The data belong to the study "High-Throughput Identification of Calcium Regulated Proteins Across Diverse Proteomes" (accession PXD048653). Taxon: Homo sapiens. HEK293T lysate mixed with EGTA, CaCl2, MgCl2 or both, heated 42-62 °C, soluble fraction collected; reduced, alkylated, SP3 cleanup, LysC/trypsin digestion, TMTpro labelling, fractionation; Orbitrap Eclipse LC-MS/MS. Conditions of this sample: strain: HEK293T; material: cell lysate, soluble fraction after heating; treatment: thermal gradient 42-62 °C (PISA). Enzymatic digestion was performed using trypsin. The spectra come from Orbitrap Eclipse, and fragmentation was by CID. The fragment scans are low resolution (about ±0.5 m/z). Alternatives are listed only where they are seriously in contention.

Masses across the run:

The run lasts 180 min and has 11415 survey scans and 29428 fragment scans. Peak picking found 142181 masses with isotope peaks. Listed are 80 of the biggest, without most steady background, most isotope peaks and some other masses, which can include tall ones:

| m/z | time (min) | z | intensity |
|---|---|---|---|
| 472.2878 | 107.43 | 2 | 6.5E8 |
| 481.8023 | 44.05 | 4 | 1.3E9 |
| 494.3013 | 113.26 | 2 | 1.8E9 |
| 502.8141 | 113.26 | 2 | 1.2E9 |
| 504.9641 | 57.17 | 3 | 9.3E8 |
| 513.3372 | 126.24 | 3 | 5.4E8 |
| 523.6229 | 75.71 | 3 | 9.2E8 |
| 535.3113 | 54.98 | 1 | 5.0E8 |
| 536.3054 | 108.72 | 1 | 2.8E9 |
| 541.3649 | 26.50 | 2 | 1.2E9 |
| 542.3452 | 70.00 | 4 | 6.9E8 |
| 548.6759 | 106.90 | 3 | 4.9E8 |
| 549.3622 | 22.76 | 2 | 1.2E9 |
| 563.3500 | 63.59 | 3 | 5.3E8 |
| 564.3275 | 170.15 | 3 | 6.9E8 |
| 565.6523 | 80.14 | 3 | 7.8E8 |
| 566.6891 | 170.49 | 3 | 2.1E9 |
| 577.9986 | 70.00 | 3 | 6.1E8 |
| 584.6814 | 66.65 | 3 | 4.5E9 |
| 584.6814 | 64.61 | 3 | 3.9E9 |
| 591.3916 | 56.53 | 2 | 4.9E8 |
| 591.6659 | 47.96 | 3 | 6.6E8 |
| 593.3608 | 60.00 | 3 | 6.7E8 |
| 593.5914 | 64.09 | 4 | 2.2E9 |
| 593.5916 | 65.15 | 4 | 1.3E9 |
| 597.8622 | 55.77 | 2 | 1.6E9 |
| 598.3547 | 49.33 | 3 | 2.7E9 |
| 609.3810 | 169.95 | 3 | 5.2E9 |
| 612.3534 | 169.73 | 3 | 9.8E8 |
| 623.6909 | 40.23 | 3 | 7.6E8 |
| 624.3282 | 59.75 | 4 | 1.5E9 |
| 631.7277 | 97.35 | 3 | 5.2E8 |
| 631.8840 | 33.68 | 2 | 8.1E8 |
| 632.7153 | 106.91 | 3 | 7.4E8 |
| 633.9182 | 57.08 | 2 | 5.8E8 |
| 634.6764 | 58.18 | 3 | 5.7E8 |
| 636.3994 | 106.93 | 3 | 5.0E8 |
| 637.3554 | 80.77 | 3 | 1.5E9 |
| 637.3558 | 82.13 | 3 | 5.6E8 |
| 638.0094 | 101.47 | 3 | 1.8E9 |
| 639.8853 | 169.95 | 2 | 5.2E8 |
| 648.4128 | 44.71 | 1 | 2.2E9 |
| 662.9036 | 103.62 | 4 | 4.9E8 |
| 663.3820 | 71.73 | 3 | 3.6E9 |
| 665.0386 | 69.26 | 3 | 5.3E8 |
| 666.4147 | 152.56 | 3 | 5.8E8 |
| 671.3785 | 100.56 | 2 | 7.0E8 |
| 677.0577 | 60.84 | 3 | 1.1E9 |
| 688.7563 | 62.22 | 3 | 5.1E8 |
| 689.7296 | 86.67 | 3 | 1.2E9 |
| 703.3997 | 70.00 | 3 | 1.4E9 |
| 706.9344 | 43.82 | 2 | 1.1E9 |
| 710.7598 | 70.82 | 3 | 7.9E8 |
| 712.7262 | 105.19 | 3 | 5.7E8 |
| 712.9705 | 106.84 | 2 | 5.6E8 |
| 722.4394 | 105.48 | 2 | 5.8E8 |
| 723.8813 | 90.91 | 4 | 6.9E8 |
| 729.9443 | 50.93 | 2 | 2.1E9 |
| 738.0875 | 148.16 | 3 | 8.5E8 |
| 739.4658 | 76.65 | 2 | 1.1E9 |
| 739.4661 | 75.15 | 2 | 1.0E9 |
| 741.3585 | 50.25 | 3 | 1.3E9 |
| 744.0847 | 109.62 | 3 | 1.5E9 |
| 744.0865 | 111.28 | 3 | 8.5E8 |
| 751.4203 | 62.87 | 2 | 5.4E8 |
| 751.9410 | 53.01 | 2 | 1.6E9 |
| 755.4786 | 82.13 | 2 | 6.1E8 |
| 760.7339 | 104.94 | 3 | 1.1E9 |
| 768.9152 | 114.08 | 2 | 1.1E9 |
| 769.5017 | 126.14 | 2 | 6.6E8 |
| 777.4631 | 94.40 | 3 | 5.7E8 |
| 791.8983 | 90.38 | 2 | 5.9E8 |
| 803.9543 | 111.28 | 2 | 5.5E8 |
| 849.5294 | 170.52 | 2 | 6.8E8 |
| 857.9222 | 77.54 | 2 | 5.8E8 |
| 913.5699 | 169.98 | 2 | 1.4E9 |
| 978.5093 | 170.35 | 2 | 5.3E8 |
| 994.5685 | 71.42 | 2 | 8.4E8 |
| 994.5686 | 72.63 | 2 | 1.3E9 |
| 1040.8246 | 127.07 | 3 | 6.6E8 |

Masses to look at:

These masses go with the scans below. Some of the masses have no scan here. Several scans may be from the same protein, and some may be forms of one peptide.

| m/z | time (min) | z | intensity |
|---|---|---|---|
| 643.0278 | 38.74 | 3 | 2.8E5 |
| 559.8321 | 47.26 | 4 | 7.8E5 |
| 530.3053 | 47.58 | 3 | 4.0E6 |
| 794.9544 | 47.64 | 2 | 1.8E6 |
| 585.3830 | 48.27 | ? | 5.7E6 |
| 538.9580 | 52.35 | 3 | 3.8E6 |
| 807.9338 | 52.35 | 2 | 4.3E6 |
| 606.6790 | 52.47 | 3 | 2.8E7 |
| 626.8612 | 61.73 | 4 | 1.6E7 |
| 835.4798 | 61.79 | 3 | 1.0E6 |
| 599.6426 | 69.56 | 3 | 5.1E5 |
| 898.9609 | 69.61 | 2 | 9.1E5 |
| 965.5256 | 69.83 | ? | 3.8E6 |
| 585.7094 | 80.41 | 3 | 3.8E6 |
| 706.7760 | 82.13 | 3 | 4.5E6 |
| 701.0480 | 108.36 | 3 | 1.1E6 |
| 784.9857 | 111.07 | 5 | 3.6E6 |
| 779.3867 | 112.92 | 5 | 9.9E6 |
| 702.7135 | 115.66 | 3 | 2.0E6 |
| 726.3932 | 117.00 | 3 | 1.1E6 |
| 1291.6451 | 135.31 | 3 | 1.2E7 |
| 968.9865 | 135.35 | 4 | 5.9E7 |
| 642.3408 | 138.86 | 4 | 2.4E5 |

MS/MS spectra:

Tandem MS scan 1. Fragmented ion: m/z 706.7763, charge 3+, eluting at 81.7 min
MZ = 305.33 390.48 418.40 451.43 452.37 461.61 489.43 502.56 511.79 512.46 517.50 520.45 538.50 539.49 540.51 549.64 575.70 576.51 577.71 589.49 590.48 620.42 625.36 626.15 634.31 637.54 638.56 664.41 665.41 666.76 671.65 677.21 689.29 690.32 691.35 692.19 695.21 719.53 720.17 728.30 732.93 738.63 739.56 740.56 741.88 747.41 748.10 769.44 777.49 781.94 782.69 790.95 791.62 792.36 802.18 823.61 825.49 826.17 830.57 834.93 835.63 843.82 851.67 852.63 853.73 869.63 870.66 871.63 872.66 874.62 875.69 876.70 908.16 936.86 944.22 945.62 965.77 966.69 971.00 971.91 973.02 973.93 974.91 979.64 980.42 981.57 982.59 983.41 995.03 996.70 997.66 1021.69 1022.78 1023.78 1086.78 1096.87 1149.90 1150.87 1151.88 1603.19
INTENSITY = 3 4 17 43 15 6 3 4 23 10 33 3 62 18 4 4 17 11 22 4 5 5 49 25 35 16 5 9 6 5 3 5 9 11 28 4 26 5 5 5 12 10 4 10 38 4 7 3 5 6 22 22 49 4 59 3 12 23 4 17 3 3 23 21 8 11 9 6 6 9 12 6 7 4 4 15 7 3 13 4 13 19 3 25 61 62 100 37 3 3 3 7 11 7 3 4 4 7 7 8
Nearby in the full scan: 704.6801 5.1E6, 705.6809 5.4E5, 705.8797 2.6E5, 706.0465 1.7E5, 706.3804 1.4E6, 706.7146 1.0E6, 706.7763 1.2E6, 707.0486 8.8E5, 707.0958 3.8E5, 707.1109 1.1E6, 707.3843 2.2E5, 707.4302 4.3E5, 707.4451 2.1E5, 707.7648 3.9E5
Match: [TMTpro]-AK[TMTpro]LTMLNTVSK[TMTpro] (almost certain)
From: Endophilin-A2 (SH3GL1, Q99961)
Fragment matches: 451.43 y1 | 538.50 y2 | 637.54 y3 | 738.63 y4 | 965.77 y6 | 1096.87 y7 | 1022.78 b4 | 511.79 b4^2+ | 577.71 b5^2+ | 634.31 b6^2+ | 691.35 b7^2+ | 741.88 b8^2+ | 790.95 b9^2+ | 834.93 b10^2+ | 520.45 y2-H2O | 452.37 y1 13C | 539.49 y2 13C | 638.56 y3 13C | 739.56 y4 13C | 966.69 y6 13C | 1023.78 b4 13C

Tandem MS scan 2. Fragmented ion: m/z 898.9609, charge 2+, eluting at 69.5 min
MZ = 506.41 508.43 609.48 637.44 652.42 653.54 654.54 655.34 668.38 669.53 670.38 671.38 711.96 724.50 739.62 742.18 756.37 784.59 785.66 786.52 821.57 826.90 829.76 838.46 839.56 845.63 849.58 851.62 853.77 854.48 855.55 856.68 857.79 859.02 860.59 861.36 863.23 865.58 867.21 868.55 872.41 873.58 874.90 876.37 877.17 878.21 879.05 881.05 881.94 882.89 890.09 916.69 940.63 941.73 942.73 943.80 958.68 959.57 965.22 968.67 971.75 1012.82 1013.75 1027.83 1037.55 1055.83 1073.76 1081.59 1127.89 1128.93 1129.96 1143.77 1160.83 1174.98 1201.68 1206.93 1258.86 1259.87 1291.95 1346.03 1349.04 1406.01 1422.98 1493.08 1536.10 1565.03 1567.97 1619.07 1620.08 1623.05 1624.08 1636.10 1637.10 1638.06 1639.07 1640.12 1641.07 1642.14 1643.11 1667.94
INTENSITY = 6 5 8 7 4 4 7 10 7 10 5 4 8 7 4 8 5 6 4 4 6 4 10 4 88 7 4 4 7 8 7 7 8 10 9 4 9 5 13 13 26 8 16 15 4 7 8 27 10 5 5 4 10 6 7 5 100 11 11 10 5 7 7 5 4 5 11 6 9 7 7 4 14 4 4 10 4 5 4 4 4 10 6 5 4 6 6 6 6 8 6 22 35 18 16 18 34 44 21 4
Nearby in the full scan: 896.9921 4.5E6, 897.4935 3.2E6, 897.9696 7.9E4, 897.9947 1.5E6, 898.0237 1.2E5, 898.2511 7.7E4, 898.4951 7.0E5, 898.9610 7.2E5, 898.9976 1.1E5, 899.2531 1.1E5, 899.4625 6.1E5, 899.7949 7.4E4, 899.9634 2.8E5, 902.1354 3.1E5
Match: [TMTpro]-SGGMSN[Deamidated]ELNNIISR (almost certain)
From: ATP-citrate synthase (ACLY, P53396)
Fragment matches: 829.76 y7 | 958.68 y8 | 1073.76 y9 | 1160.83 y10 | 1406.01 y13 | 506.41 b3 | 637.44 b4 | 724.50 b5 | 839.56 b6 | 968.67 b7 | 1422.98 b11 | 1536.10 b12 | 1623.05 b13 | 1055.83 y9-H2O | 1143.77 y10-NH3 | 821.57 b6-H2O | 609.48 a4 | 940.63 a7 or y8-H2O | 959.57 y8 13C | 1624.08 b13 13C

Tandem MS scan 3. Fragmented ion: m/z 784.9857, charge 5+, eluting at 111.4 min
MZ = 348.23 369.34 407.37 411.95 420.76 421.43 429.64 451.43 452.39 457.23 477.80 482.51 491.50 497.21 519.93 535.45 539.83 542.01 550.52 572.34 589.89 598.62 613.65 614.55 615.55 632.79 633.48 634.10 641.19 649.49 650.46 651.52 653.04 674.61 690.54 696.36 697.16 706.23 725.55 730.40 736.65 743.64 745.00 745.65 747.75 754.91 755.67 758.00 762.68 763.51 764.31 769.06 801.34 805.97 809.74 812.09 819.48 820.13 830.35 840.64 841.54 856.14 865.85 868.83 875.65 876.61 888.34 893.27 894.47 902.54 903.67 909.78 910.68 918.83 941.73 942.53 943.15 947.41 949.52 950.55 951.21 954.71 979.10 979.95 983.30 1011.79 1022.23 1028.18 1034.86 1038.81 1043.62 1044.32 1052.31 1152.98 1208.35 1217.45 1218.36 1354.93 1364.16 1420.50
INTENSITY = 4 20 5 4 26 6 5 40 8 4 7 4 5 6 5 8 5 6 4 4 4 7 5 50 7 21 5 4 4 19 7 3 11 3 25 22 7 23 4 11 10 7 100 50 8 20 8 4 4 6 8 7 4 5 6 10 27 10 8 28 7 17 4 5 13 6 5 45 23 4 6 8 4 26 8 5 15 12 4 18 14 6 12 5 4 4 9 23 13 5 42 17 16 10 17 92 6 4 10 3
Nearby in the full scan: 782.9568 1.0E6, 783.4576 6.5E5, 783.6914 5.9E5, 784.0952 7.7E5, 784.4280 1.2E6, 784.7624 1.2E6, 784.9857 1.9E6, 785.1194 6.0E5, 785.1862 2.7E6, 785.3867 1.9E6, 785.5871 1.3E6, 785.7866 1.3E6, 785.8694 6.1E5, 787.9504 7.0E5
Match: [TMTpro]-K[TMTpro]PEDWDEEM[Oxidation]DGEW[Dioxidation]EPPVIQNPEYK[TMTpro] (highly likely)
From: Calreticulin (CALR, P27797)
Fragment matches: 451.43 y1 | 614.55 y2 | 743.64 y3 | 840.64 y4 | 954.71 y5 | 745.00 y10^2+ | 918.83 y12^2+ | 983.30 y13^2+ | 1011.79 y14^2+ | 369.34 b1^2+ | 690.54 b6^2+ | 754.91 b7^2+ | 819.48 b8^2+ | 893.27 b9^2+ | 950.55 b10^2+ | 979.10 b11^2+ | 1043.62 b12^2+ | 1152.98 b13^2+ | 1217.45 b14^2+ | 1420.50 b18^2+ | 725.55 y3-H2O | 1034.86 b12-H2O^2+ | 1208.35 b14-H2O^2+ | 452.39 y1 13C | 615.55 y2 13C | 841.54 y4 13C

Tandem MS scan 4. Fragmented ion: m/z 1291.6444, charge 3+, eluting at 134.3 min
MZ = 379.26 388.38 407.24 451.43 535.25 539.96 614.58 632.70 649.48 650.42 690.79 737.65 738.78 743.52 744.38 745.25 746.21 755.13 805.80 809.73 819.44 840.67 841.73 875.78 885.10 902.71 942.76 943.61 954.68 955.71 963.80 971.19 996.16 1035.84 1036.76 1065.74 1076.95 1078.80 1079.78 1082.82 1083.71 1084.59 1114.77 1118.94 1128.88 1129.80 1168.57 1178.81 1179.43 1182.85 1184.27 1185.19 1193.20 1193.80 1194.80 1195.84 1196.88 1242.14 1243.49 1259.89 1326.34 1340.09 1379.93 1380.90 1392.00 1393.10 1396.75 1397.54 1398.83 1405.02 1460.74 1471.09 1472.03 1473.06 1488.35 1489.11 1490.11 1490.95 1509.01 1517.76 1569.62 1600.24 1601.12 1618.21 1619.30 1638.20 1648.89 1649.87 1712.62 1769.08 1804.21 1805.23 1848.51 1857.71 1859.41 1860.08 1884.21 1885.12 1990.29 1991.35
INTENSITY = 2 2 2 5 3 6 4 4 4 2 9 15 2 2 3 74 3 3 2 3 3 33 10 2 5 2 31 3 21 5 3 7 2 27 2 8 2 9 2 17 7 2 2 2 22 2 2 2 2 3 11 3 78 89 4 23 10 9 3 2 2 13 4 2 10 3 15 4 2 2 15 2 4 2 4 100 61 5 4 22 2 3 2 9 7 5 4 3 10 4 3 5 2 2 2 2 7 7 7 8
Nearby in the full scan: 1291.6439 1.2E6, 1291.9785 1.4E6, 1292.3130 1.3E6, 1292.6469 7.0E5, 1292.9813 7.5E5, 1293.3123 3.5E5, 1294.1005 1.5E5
Compared with scan 3, this peptide measures about 47.98 Da lighter. Recurring here: that scan's b6^2+, b7^2+, y1, y2, y3, y4, y5 and y10^2+. Moved by the same mass, divided by the ion's charge: scan 3's b13^2+ to 1128.88, b14^2+ to 1193.20.
Match: [TMTpro]-K[TMTpro]PEDWDEEMDGEWEPPVIQNPEYK[TMTpro] (almost certain)
From: Calreticulin (CALR, P27797)
Fragment matches: 451.43 y1 | 614.58 y2 | 743.52 y3 | 840.67 y4 | 954.68 y5 | 1082.82 y6 | 1195.84 y7 | 1392.00 y9 | 1489.11 y10 | 745.25 y10^2+ | 1618.21 y11 | 809.73 y11^2+ | 1804.21 y12 | 1990.29 y14 | 737.65 b1 | 963.80 b3 | 1078.80 b4 | 539.96 b4^2+ | 1379.93 b6 | 690.79 b6^2+ | 1509.01 b7 | 755.13 b7^2+ | 1769.08 b9 | 885.10 b9^2+ | 1884.21 b10 | 942.76 b10^2+ | 971.19 b11^2+ | 1035.84 b12^2+ | 1128.88 b13^2+ | 1193.20 b14^2+ | 1340.09 b17^2+ | 1065.74 y6-NH3 | 1471.09 y10-H2O | 1472.03 y10-NH3 | 1184.27 b14-H2O^2+ | 738.78 b1 13C | 841.73 y4 13C | 955.71 y5 13C | 1079.78 b4 13C | 1083.71 y6 13C | 1196.88 y7 13C | 1380.90 b6 13C | 1393.10 y9 13C | 1473.06 y10-NH3 13C | 1490.11 y10 13C | 1619.30 y11 13C | 1885.12 b10 13C | 1991.35 y14 13C

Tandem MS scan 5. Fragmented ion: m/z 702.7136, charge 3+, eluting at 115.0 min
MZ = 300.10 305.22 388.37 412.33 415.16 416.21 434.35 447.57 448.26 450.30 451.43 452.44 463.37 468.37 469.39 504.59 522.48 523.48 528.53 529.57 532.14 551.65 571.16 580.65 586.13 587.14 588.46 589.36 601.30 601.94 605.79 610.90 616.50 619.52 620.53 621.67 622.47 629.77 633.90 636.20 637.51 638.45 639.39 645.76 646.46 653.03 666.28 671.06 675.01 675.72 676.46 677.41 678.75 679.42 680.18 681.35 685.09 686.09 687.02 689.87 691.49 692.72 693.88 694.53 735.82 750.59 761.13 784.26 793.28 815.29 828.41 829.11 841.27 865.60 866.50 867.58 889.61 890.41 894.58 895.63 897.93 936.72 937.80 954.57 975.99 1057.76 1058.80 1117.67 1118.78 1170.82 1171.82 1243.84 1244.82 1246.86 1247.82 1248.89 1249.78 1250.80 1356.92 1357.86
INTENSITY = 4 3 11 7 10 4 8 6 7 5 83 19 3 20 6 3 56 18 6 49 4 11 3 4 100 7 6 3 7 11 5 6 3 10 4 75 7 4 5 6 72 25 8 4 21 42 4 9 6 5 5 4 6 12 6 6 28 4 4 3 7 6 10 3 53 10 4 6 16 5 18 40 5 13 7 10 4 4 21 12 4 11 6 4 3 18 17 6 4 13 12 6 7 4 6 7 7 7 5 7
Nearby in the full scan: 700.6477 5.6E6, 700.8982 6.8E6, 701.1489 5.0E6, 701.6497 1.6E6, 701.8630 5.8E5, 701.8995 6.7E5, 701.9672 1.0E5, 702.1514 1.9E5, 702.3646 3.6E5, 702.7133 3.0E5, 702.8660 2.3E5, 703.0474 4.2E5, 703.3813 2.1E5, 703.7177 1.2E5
Match: [TMTpro]-YPEEAYIADLDAK[TMTpro] (almost certain)
From: ATP-citrate synthase (ACLY, P53396)
Fragment matches: 451.43 y1 | 522.48 y2 | 637.51 y3 | 750.59 y4 | 865.60 y5 | 936.72 y6 | 468.37 b1 | 694.53 b3 | 894.58 b5 | 1057.76 b6 | 529.57 b6^2+ | 1170.82 b7 | 586.13 b7^2+ | 621.67 b8^2+ | 1356.92 b9 | 735.82 b10^2+ | 793.28 b11^2+ | 828.41 b12^2+ | 434.35 y1-NH3 | 619.52 y3-H2O | 676.46 b3-H2O | 452.44 y1 13C | 469.39 b1 13C | 523.48 y2 13C | 638.45 y3 13C | 866.50 y5 13C | 895.63 b5 13C | 937.80 y6 13C | 1171.82 b7 13C

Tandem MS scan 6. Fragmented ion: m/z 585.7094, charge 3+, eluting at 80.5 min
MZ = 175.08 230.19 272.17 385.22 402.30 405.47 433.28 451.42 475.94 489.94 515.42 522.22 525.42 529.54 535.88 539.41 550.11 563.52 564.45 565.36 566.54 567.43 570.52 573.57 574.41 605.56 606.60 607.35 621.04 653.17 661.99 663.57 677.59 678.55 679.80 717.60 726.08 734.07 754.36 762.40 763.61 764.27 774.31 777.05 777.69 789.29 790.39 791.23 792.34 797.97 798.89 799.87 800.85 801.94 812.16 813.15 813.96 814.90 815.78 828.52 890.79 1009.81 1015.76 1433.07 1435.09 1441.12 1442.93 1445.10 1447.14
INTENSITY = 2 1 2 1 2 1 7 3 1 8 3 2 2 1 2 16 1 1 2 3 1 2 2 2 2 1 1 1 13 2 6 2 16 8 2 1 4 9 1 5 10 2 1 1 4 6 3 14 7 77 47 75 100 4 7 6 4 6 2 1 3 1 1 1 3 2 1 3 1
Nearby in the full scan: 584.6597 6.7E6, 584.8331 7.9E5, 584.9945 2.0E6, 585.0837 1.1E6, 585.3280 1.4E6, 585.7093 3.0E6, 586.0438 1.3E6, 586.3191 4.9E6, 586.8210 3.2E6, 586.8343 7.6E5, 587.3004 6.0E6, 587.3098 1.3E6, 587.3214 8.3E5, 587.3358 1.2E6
Match: [TMTpro]-QK[TMTpro]LVYILNR (almost certain)
From: Splicing factor 3B subunit 3 (SF3B3, Q15393)
Fragment matches: 515.42 y4 | 777.69 y6 | 890.79 y7 | 661.99 y8^2+ | 489.94 b3^2+ | 539.41 b4^2+ | 621.04 b5^2+ | 677.59 b6^2+ | 734.07 b7^2+ | 791.23 b8^2+

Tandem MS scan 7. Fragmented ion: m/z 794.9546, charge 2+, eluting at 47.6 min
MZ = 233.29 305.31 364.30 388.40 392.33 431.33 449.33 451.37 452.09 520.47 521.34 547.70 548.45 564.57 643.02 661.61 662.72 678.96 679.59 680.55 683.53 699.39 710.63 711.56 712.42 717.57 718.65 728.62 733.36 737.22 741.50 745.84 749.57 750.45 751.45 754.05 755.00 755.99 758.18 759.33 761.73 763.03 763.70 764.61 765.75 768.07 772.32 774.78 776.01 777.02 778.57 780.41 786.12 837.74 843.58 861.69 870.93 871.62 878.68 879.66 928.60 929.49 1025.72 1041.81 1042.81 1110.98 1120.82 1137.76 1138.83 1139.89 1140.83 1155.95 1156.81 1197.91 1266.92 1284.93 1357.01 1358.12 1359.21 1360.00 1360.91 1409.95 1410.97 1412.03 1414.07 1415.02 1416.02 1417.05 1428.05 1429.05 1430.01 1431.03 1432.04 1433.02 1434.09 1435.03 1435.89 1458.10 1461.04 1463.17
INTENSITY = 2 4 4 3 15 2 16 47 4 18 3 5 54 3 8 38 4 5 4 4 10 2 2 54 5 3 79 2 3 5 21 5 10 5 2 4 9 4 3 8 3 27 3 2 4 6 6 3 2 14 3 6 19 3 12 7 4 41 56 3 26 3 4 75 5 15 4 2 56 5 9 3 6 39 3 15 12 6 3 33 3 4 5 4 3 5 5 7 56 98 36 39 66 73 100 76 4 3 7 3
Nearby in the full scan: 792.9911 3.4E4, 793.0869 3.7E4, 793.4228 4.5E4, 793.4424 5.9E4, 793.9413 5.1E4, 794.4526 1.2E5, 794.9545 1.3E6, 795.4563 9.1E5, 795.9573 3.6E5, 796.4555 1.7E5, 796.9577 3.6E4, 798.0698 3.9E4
Match: [TMTpro]-SGVYC[Carbamidomethyl]GPLK[TMTpro] (almost certain)
From: ATP-dependent RNA helicase SUPV3L1, mitochondrial (SUPV3L1, Q8IYB8)
Fragment matches: 451.37 y1 | 564.57 y2 | 661.61 y3 | 718.65 y4 | 878.68 y5 | 1041.81 y6 | 1140.83 y7 | 1197.91 y8 | 392.33 b1 | 449.33 b2 | 548.45 b3 | 711.56 b4 | 871.62 b5 | 928.60 b6 | 1025.72 b7 | 1138.83 b8 | 861.69 y5-NH3 | 431.33 b2-H2O | 1120.82 b8-H2O | 520.47 a3 | 683.53 a4 | 843.58 a5 | 786.12 precursor-H2O^2+ | 662.72 y3 13C | 712.42 b4 13C | 879.66 y5 13C | 929.49 b6 13C | 1042.81 y6 13C | 1139.89 b8 13C

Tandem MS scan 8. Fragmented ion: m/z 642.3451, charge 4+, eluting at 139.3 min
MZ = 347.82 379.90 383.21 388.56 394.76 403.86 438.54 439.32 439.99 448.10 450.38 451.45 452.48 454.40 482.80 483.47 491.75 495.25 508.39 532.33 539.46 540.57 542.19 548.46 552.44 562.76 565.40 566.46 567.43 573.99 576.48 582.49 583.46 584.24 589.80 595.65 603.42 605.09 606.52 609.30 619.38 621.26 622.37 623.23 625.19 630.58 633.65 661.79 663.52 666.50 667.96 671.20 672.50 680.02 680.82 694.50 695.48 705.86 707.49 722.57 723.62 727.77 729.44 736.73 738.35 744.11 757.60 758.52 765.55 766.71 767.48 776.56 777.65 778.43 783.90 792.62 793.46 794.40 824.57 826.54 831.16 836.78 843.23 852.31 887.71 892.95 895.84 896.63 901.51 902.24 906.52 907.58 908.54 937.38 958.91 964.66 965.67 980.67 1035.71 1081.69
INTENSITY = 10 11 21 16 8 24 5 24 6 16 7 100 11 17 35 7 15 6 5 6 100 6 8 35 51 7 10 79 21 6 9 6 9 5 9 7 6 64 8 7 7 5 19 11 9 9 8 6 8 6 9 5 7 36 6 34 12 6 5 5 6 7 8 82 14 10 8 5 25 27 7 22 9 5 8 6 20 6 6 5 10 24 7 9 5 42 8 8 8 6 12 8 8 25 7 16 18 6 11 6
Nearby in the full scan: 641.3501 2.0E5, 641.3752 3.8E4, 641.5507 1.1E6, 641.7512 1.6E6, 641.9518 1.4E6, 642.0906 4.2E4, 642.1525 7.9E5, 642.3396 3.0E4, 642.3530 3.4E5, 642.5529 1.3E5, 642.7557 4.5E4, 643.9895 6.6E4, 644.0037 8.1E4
Match: [TMTpro]-W[Dioxidation]VTTASLLDYDTVAGADK[TMTpro] (highly likely)
From: Splicing factor 3B subunit 3 (SF3B3, Q15393)
Fragment matches: 451.45 y1 | 566.46 y2 | 694.50 y4 | 347.82 y4^2+ | 765.55 y5 | 965.67 y7 | 680.02 y10^2+ | 736.73 y11^2+ | 836.78 y13^2+ | 723.62 b3 | 824.57 b4 | 605.09 b8^2+ | 744.11 b10^2+ | 852.31 b12^2+ | 901.51 b13^2+ | 937.38 b14^2+ | 548.46 y2-H2O or b7^2+ | 622.37 b2 or y9^2+ | 452.48 y1 13C | 567.43 y2 13C

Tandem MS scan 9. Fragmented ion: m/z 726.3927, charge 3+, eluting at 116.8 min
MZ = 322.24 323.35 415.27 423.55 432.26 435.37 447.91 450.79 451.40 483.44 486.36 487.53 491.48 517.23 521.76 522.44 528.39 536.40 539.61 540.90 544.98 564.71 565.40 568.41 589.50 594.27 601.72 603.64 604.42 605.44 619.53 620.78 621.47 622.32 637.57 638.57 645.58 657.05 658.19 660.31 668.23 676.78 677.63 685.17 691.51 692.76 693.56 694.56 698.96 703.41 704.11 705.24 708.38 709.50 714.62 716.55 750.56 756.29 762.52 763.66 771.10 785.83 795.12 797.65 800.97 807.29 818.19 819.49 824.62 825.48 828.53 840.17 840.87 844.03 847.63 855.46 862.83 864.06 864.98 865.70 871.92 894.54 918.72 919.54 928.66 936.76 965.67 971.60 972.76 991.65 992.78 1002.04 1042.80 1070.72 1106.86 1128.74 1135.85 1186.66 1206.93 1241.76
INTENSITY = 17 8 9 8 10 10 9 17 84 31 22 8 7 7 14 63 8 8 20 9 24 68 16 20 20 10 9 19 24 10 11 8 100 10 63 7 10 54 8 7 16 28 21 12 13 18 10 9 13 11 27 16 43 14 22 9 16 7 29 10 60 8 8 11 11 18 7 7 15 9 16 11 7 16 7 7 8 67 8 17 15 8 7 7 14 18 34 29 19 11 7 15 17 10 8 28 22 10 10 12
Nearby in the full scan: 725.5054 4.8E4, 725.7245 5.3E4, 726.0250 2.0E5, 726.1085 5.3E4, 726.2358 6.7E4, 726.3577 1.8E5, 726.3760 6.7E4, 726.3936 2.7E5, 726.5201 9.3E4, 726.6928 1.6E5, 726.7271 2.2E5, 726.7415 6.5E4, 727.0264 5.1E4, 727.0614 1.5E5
Relative to scan 5, the neutral mass is about 71.04 Da heavier. The peaks in common include that scan's y1, y2, y3, y4, y5 and y6. Shifted by that mass, divided by the ion's charge: that scan's b1 to 539.61 (b2 here), b5 to 965.67 (b6 here), b6 to 1128.74 (b7 here), b6^2+ to 564.71 (b7^2+ here), b7 to 1241.76 (b8 here).
Match: [TMTpro]-AYPEEAYIADLDAK[TMTpro] (almost certain)
From: ATP-citrate synthase (ACLY, P53396)
Fragment matches: 451.40 y1 | 522.44 y2 | 637.57 y3 | 750.56 y4 | 865.70 y5 | 936.76 y6 | 539.61 b2 | 894.54 b5 | 965.67 b6 | 483.44 b6^2+ | 1128.74 b7 | 564.71 b7^2+ | 1241.76 b8 | 621.47 b8^2+ | 657.05 b9^2+ | 714.62 b10^2+ | 771.10 b11^2+ | 828.53 b12^2+ | 864.06 b13^2+ | 847.63 y5-H2O | 918.72 y6-H2O | 638.57 y3 13C

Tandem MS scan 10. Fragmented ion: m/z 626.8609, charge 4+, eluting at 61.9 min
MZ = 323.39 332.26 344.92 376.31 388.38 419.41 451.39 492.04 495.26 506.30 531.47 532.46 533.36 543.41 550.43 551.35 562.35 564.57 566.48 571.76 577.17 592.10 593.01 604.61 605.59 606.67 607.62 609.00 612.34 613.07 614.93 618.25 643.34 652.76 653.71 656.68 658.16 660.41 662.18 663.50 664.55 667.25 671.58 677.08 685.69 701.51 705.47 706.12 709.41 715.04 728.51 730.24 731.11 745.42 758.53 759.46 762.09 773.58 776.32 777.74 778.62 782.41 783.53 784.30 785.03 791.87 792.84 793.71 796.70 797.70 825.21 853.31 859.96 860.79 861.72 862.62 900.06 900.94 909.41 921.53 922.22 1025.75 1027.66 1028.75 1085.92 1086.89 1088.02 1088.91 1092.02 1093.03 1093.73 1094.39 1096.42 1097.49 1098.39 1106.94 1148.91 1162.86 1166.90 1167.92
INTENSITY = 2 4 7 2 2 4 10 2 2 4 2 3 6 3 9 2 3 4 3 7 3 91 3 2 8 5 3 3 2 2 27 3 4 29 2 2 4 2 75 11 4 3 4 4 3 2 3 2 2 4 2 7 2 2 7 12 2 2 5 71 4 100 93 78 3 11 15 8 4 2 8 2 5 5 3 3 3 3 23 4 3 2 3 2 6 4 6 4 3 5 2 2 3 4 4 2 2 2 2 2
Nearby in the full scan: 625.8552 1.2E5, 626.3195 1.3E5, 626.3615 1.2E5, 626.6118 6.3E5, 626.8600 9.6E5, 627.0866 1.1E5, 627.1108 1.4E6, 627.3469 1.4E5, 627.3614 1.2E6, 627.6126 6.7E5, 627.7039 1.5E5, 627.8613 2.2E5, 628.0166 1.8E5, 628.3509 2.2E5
Match: [TMTpro]-NIRPAGPGDLGGLK[TMTpro]PYDR (highly likely)
From: Glutamate receptor-interacting protein 1 (GRIP1, Q9Y3R0)
Fragment matches: 605.59 y8^2+ | 662.18 y9^2+ | 909.41 y15^2+ | 592.10 b9^2+ | 777.74 b17^3+ | 550.43 y4 or y13^3+

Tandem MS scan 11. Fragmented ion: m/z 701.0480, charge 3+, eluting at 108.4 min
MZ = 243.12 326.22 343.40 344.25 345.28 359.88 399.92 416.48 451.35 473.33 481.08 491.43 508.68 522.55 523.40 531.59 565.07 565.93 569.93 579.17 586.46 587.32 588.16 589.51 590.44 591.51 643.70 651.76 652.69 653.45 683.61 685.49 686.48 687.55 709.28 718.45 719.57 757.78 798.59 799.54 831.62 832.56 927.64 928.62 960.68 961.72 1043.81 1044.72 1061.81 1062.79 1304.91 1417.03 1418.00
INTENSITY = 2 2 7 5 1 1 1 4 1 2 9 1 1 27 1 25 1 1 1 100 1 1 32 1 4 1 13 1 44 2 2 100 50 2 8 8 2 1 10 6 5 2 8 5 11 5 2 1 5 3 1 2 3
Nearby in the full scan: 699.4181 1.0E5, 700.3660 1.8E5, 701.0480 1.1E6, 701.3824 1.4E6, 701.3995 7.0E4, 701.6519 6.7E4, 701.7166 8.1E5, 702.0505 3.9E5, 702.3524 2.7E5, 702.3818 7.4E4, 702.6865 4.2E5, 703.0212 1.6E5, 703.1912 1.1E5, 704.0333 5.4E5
Match: [TMTpro]-DAVQLETLELPPGC[Carbamidomethyl]VR (almost certain)
From: Peptidyl-prolyl cis-trans isomerase FKBP10 (FKBP10, Q96AY3)
Fragment matches: 685.49 y6 | 343.40 y6^2+ | 798.59 y7 | 927.64 y8 | 590.44 b3 | 718.45 b4 | 831.62 b5 | 960.68 b6 | 481.08 b6^2+ | 1061.81 b7 | 531.59 b7^2+ | 588.16 b8^2+ | 652.69 b9^2+ | 1417.03 b10 | 709.28 b10^2+ | 1043.81 b7-H2O | 522.55 b7-H2O^2+ | 579.17 b8-H2O^2+ | 643.70 b9-H2O^2+ | 591.51 b3 13C | 686.48 y6 13C | 719.57 b4 13C | 799.54 y7 13C | 928.62 y8 13C | 961.72 b6 13C | 1044.72 b7-H2O 13C | 1062.79 b7 13C

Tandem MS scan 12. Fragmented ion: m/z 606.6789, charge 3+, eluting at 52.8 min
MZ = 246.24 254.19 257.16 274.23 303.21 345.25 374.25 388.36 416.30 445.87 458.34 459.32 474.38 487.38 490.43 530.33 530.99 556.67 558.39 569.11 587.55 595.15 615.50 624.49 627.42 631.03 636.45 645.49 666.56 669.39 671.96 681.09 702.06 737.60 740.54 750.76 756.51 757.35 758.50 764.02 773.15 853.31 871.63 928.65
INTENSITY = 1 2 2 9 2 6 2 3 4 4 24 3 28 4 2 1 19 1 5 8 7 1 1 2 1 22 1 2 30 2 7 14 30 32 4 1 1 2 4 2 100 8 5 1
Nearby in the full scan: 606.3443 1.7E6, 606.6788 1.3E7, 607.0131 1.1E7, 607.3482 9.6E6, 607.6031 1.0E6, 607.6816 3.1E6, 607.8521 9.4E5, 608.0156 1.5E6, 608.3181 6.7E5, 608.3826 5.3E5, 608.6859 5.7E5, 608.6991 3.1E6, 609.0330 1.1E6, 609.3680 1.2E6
Match: LC[Carbamidomethyl]AAAASILGK[TMTpro]PADR (almost certain)
From: D-dopachrome decarboxylase (DDT, P30046) (or a close relative)
Fragment matches: 458.34 y4 | 445.87 y5^2+ | 474.38 y6^2+ | 530.99 y7^2+ | 587.55 y8^2+ | 631.03 y9^2+ | 666.56 y10^2+ | 702.06 y11^2+ | 737.60 y12^2+ | 773.15 y13^2+ | 853.31 y14^2+ | 569.11 y14^3+ | 274.23 b2 | 345.25 b3 | 416.30 b4 | 487.38 b5 | 558.39 b6 | 645.49 b7 | 758.50 b8 | 871.63 b9 | 681.09 b11^2+ | 740.54 b8-H2O | 671.96 b11-H2O^2+ | 388.36 a4

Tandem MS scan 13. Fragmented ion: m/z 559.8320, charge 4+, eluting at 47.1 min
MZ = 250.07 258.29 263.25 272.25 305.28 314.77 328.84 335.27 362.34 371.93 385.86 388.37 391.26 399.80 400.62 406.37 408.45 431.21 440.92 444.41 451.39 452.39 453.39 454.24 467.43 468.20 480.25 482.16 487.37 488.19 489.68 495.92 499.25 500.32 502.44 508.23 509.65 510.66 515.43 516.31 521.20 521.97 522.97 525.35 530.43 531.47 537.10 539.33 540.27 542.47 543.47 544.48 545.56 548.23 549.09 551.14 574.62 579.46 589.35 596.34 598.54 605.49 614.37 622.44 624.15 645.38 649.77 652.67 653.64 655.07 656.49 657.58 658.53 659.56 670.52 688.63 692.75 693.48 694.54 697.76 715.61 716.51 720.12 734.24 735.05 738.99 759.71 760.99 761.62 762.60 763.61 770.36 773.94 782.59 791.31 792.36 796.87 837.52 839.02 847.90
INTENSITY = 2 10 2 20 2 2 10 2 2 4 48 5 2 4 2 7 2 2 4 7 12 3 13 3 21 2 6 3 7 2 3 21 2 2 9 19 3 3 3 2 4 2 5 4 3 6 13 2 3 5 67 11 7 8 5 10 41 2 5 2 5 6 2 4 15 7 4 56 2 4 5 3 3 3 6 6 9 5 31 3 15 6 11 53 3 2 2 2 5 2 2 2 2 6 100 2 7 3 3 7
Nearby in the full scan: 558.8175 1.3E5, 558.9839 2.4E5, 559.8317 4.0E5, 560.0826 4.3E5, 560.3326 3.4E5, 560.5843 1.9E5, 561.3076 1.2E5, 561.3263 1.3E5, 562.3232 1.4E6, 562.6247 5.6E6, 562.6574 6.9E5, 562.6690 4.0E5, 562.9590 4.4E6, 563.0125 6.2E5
Match: [TMTpro]-THINYGVK[TMTpro]GDVAVVR (almost certain)
From: Trifunctional enzyme subunit alpha, mitochondrial (HADHA, P40939)
Fragment matches: 444.41 y4 | 715.61 y7 | 574.62 y8^2+ | 624.15 y9^2+ | 652.67 y10^2+ | 734.24 y11^2+ | 791.31 y12^2+ | 406.37 b1 | 656.49 b3 | 328.84 b3^2+ | 385.86 b4^2+ | 467.43 b5^2+ | 495.92 b6^2+ | 508.23 b8^3+ | 272.25 b2^2+ or y5^2+ | 543.47 y5 or b2 | 716.51 y7 13C

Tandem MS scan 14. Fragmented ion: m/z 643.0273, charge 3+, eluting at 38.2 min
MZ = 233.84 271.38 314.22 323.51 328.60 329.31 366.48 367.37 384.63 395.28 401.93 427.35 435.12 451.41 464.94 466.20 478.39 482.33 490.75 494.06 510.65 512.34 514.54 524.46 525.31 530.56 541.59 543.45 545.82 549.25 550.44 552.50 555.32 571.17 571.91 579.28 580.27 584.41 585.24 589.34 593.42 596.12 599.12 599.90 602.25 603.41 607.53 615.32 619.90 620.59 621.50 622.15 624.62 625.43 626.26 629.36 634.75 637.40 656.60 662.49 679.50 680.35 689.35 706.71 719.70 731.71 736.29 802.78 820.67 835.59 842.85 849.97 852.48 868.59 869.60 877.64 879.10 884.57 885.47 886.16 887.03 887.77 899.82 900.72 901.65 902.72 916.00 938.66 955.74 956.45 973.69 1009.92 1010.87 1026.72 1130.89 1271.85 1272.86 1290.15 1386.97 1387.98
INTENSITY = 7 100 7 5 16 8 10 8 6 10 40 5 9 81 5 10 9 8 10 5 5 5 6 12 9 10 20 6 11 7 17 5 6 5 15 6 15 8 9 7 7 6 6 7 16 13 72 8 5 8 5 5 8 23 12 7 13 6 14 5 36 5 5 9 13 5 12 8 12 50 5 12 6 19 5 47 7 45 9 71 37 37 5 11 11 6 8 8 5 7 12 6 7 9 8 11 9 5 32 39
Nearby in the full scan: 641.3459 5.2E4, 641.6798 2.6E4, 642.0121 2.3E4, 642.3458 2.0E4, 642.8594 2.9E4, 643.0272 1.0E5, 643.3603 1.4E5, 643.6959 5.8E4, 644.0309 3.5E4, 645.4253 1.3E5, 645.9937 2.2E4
Match: [TMTpro]-GQIQAVASPDDPIRR (almost certain)
From: T-complex protein 11-like protein 1 (TCP11L1, Q9NUJ3)
Fragment matches: 541.59 y4 | 271.38 y4^2+ | 656.60 y5 | 868.59 y7 | 435.12 y7^2+ | 478.39 y8^2+ | 1026.72 y9 | 599.12 y11^2+ | 719.70 y13^2+ | 731.71 b4 | 802.78 b5 | 401.93 b5^2+ | 901.65 b6 | 451.41 b6^2+ | 530.56 b8^2+ | 1271.85 b10 | 1386.97 b11 | 524.46 y4-NH3 | 938.66 y8-NH3 | 637.40 precursor-H2O^3+ | 869.60 y7 13C | 902.72 b6 13C | 1272.86 b10 13C

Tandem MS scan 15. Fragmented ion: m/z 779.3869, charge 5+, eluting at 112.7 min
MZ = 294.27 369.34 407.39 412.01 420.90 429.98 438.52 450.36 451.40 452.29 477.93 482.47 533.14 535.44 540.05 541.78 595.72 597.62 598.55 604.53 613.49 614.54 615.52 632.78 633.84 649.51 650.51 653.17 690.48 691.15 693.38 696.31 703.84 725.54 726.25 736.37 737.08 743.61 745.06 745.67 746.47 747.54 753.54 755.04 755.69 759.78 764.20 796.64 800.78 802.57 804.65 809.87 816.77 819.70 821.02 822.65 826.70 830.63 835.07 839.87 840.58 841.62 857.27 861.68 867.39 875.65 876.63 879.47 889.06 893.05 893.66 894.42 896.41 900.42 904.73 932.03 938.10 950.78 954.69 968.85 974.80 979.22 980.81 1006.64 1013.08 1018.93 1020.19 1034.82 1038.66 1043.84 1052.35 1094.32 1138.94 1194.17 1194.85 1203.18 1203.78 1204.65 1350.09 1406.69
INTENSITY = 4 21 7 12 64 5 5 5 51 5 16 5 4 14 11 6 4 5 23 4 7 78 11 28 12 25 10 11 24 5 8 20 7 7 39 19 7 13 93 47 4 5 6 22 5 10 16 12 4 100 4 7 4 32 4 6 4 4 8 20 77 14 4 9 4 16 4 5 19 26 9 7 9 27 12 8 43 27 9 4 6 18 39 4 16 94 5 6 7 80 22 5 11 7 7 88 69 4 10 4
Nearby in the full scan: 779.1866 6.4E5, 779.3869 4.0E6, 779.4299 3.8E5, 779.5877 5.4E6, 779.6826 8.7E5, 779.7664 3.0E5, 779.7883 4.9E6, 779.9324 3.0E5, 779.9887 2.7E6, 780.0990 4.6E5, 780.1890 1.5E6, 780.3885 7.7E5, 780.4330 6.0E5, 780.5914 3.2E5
Compared with scan 4, this peptide measures about 19.99 Da heavier. Recurring here: scan 4's b6^2+, b7^2+, y1, y2, y3, y4, y5 and y10^2+. Moved by the same mass, divided by the ion's charge: scan 4's b13^2+ to 1138.94, b14^2+ to 1203.18, b17^2+ to 1350.09.
Match: [TMTpro]-K[TMTpro]PEDWDEEM[Oxidation]DGEW[Trp->Kynurenin]EPPVIQNPEYK[TMTpro] (highly likely)
From: Calreticulin (CALR, P27797)
Fragment matches: 451.40 y1 | 614.54 y2 | 743.61 y3 | 840.58 y4 | 420.90 y4^2+ | 954.69 y5 | 477.93 y5^2+ | 598.55 y7^2+ | 745.06 y10^2+ | 904.73 y12^2+ | 369.34 b1^2+ | 482.47 b3^2+ | 540.05 b4^2+ | 690.48 b6^2+ | 755.04 b7^2+ | 819.70 b8^2+ | 893.05 b9^2+ | 950.78 b10^2+ | 979.22 b11^2+ | 1043.84 b12^2+ | 1138.94 b13^2+ | 1203.18 b14^2+ | 1350.09 b17^2+ | 725.54 y3-H2O | 452.29 y1 13C | 615.52 y2 13C | 841.62 y4 13C

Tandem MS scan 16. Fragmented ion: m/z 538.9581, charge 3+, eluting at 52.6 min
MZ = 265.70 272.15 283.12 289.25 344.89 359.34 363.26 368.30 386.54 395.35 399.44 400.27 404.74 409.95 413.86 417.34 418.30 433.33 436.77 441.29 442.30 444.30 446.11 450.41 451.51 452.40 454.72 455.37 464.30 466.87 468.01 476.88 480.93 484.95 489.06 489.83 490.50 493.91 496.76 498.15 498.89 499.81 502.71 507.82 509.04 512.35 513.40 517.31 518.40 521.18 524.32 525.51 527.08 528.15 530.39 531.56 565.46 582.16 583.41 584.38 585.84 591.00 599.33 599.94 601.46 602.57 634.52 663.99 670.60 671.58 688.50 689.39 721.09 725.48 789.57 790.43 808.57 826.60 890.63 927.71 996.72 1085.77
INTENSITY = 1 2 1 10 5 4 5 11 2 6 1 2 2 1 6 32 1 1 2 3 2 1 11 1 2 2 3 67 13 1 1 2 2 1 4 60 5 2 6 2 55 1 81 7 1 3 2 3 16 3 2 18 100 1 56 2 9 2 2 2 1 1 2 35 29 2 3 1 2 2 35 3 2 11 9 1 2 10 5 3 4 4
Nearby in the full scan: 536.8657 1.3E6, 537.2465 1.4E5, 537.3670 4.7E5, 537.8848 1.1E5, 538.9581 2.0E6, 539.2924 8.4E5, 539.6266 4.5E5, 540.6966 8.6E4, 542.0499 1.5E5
Match: [TMTpro]-FIC[Carbamidomethyl]TTSAIQNR (almost certain)
From: ATP-citrate synthase (ACLY, P53396)
Fragment matches: 289.25 y2 | 417.34 y3 | 530.39 y4 | 601.46 y5 | 688.50 y6 | 344.89 y6^2+ | 789.57 y7 | 395.35 y7^2+ | 890.63 y8 | 446.11 y8^2+ | 452.40 b1 | 565.46 b2 | 725.48 b3 | 826.60 b4 | 927.71 b5 | 464.30 b5^2+ | 1085.77 b7 | 599.94 b8^2+ | 721.09 b10^2+ | 400.27 y3-NH3 | 584.38 y5-NH3 | 808.57 b4-H2O | 455.37 b5-H2O^2+ | 498.89 b6-H2O^2+ | 418.30 y3 13C | 531.56 y4 13C | 602.57 y5 13C | 689.39 y6 13C | 790.43 y7 13C

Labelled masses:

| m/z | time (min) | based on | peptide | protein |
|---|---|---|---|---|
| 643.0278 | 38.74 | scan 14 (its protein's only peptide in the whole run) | [TMTpro]-GQIQAVASPDDPIRR | TCP11L1 (rests on one peptide) |
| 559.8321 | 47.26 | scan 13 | [TMTpro]-THINYGVK[TMTpro]GDVAVVR | HADHA |
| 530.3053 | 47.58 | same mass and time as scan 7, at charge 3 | [TMTpro]-SGVYC[Carbamidomethyl]GPLK[TMTpro] | SUPV3L1 |
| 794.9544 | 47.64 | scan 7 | [TMTpro]-SGVYC[Carbamidomethyl]GPLK[TMTpro] | SUPV3L1 |
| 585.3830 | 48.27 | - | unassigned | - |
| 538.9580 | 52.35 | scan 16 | [TMTpro]-FIC[Carbamidomethyl]TTSAIQNR | ACLY |
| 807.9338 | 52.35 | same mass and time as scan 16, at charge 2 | [TMTpro]-FIC[Carbamidomethyl]TTSAIQNR | ACLY |
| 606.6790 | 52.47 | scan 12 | LC[Carbamidomethyl]AAAASILGK[TMTpro]PADR | DDT (or a close relative) |
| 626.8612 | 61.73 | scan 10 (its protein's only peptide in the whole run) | [TMTpro]-NIRPAGPGDLGGLK[TMTpro]PYDR | GRIP1 (rests on one peptide) |
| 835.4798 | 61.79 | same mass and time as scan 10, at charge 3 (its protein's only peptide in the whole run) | [TMTpro]-NIRPAGPGDLGGLK[TMTpro]PYDR | GRIP1 (rests on one peptide) |
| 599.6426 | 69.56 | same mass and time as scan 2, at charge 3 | [TMTpro]-SGGMSN[Deamidated]ELNNIISR | ACLY |
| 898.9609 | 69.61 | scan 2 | [TMTpro]-SGGMSN[Deamidated]ELNNIISR | ACLY |
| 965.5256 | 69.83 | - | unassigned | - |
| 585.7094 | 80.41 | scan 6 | [TMTpro]-QK[TMTpro]LVYILNR | SF3B3 |
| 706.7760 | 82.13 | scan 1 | [TMTpro]-AK[TMTpro]LTMLNTVSK[TMTpro] | SH3GL1 |
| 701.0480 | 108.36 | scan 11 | [TMTpro]-DAVQLETLELPPGC[Carbamidomethyl]VR | FKBP10 |
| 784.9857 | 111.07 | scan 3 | [TMTpro]-K[TMTpro]PEDWDEEM[Oxidation]DGEW[Dioxidation]EPPVIQNPEYK[TMTpro] | CALR |
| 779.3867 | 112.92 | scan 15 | [TMTpro]-K[TMTpro]PEDWDEEM[Oxidation]DGEW[Trp->Kynurenin]EPPVIQNPEYK[TMTpro] | CALR |
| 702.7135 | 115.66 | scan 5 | [TMTpro]-YPEEAYIADLDAK[TMTpro] | ACLY |
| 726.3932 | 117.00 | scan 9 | [TMTpro]-AYPEEAYIADLDAK[TMTpro] | ACLY |
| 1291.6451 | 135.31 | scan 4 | [TMTpro]-K[TMTpro]PEDWDEEMDGEWEPPVIQNPEYK[TMTpro] | CALR |
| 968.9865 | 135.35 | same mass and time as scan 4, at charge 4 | [TMTpro]-K[TMTpro]PEDWDEEMDGEWEPPVIQNPEYK[TMTpro] | CALR |
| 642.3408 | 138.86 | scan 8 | [TMTpro]-W[Dioxidation]VTTASLLDYDTVAGADK[TMTpro] | SF3B3 |

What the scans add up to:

- Scans 2, 5, 9 and 16: 4 peptides of ATP-citrate synthase (ACLY, P53396). These scans cover residues 18-28, 246-259 and 663-676 of its 1101 residues.
- Scans 6 and 8: 2 peptides of Splicing factor 3B subunit 3 (SF3B3, Q15393). These scans cover residues 138-146 and 1032-1049 of its 1217 residues.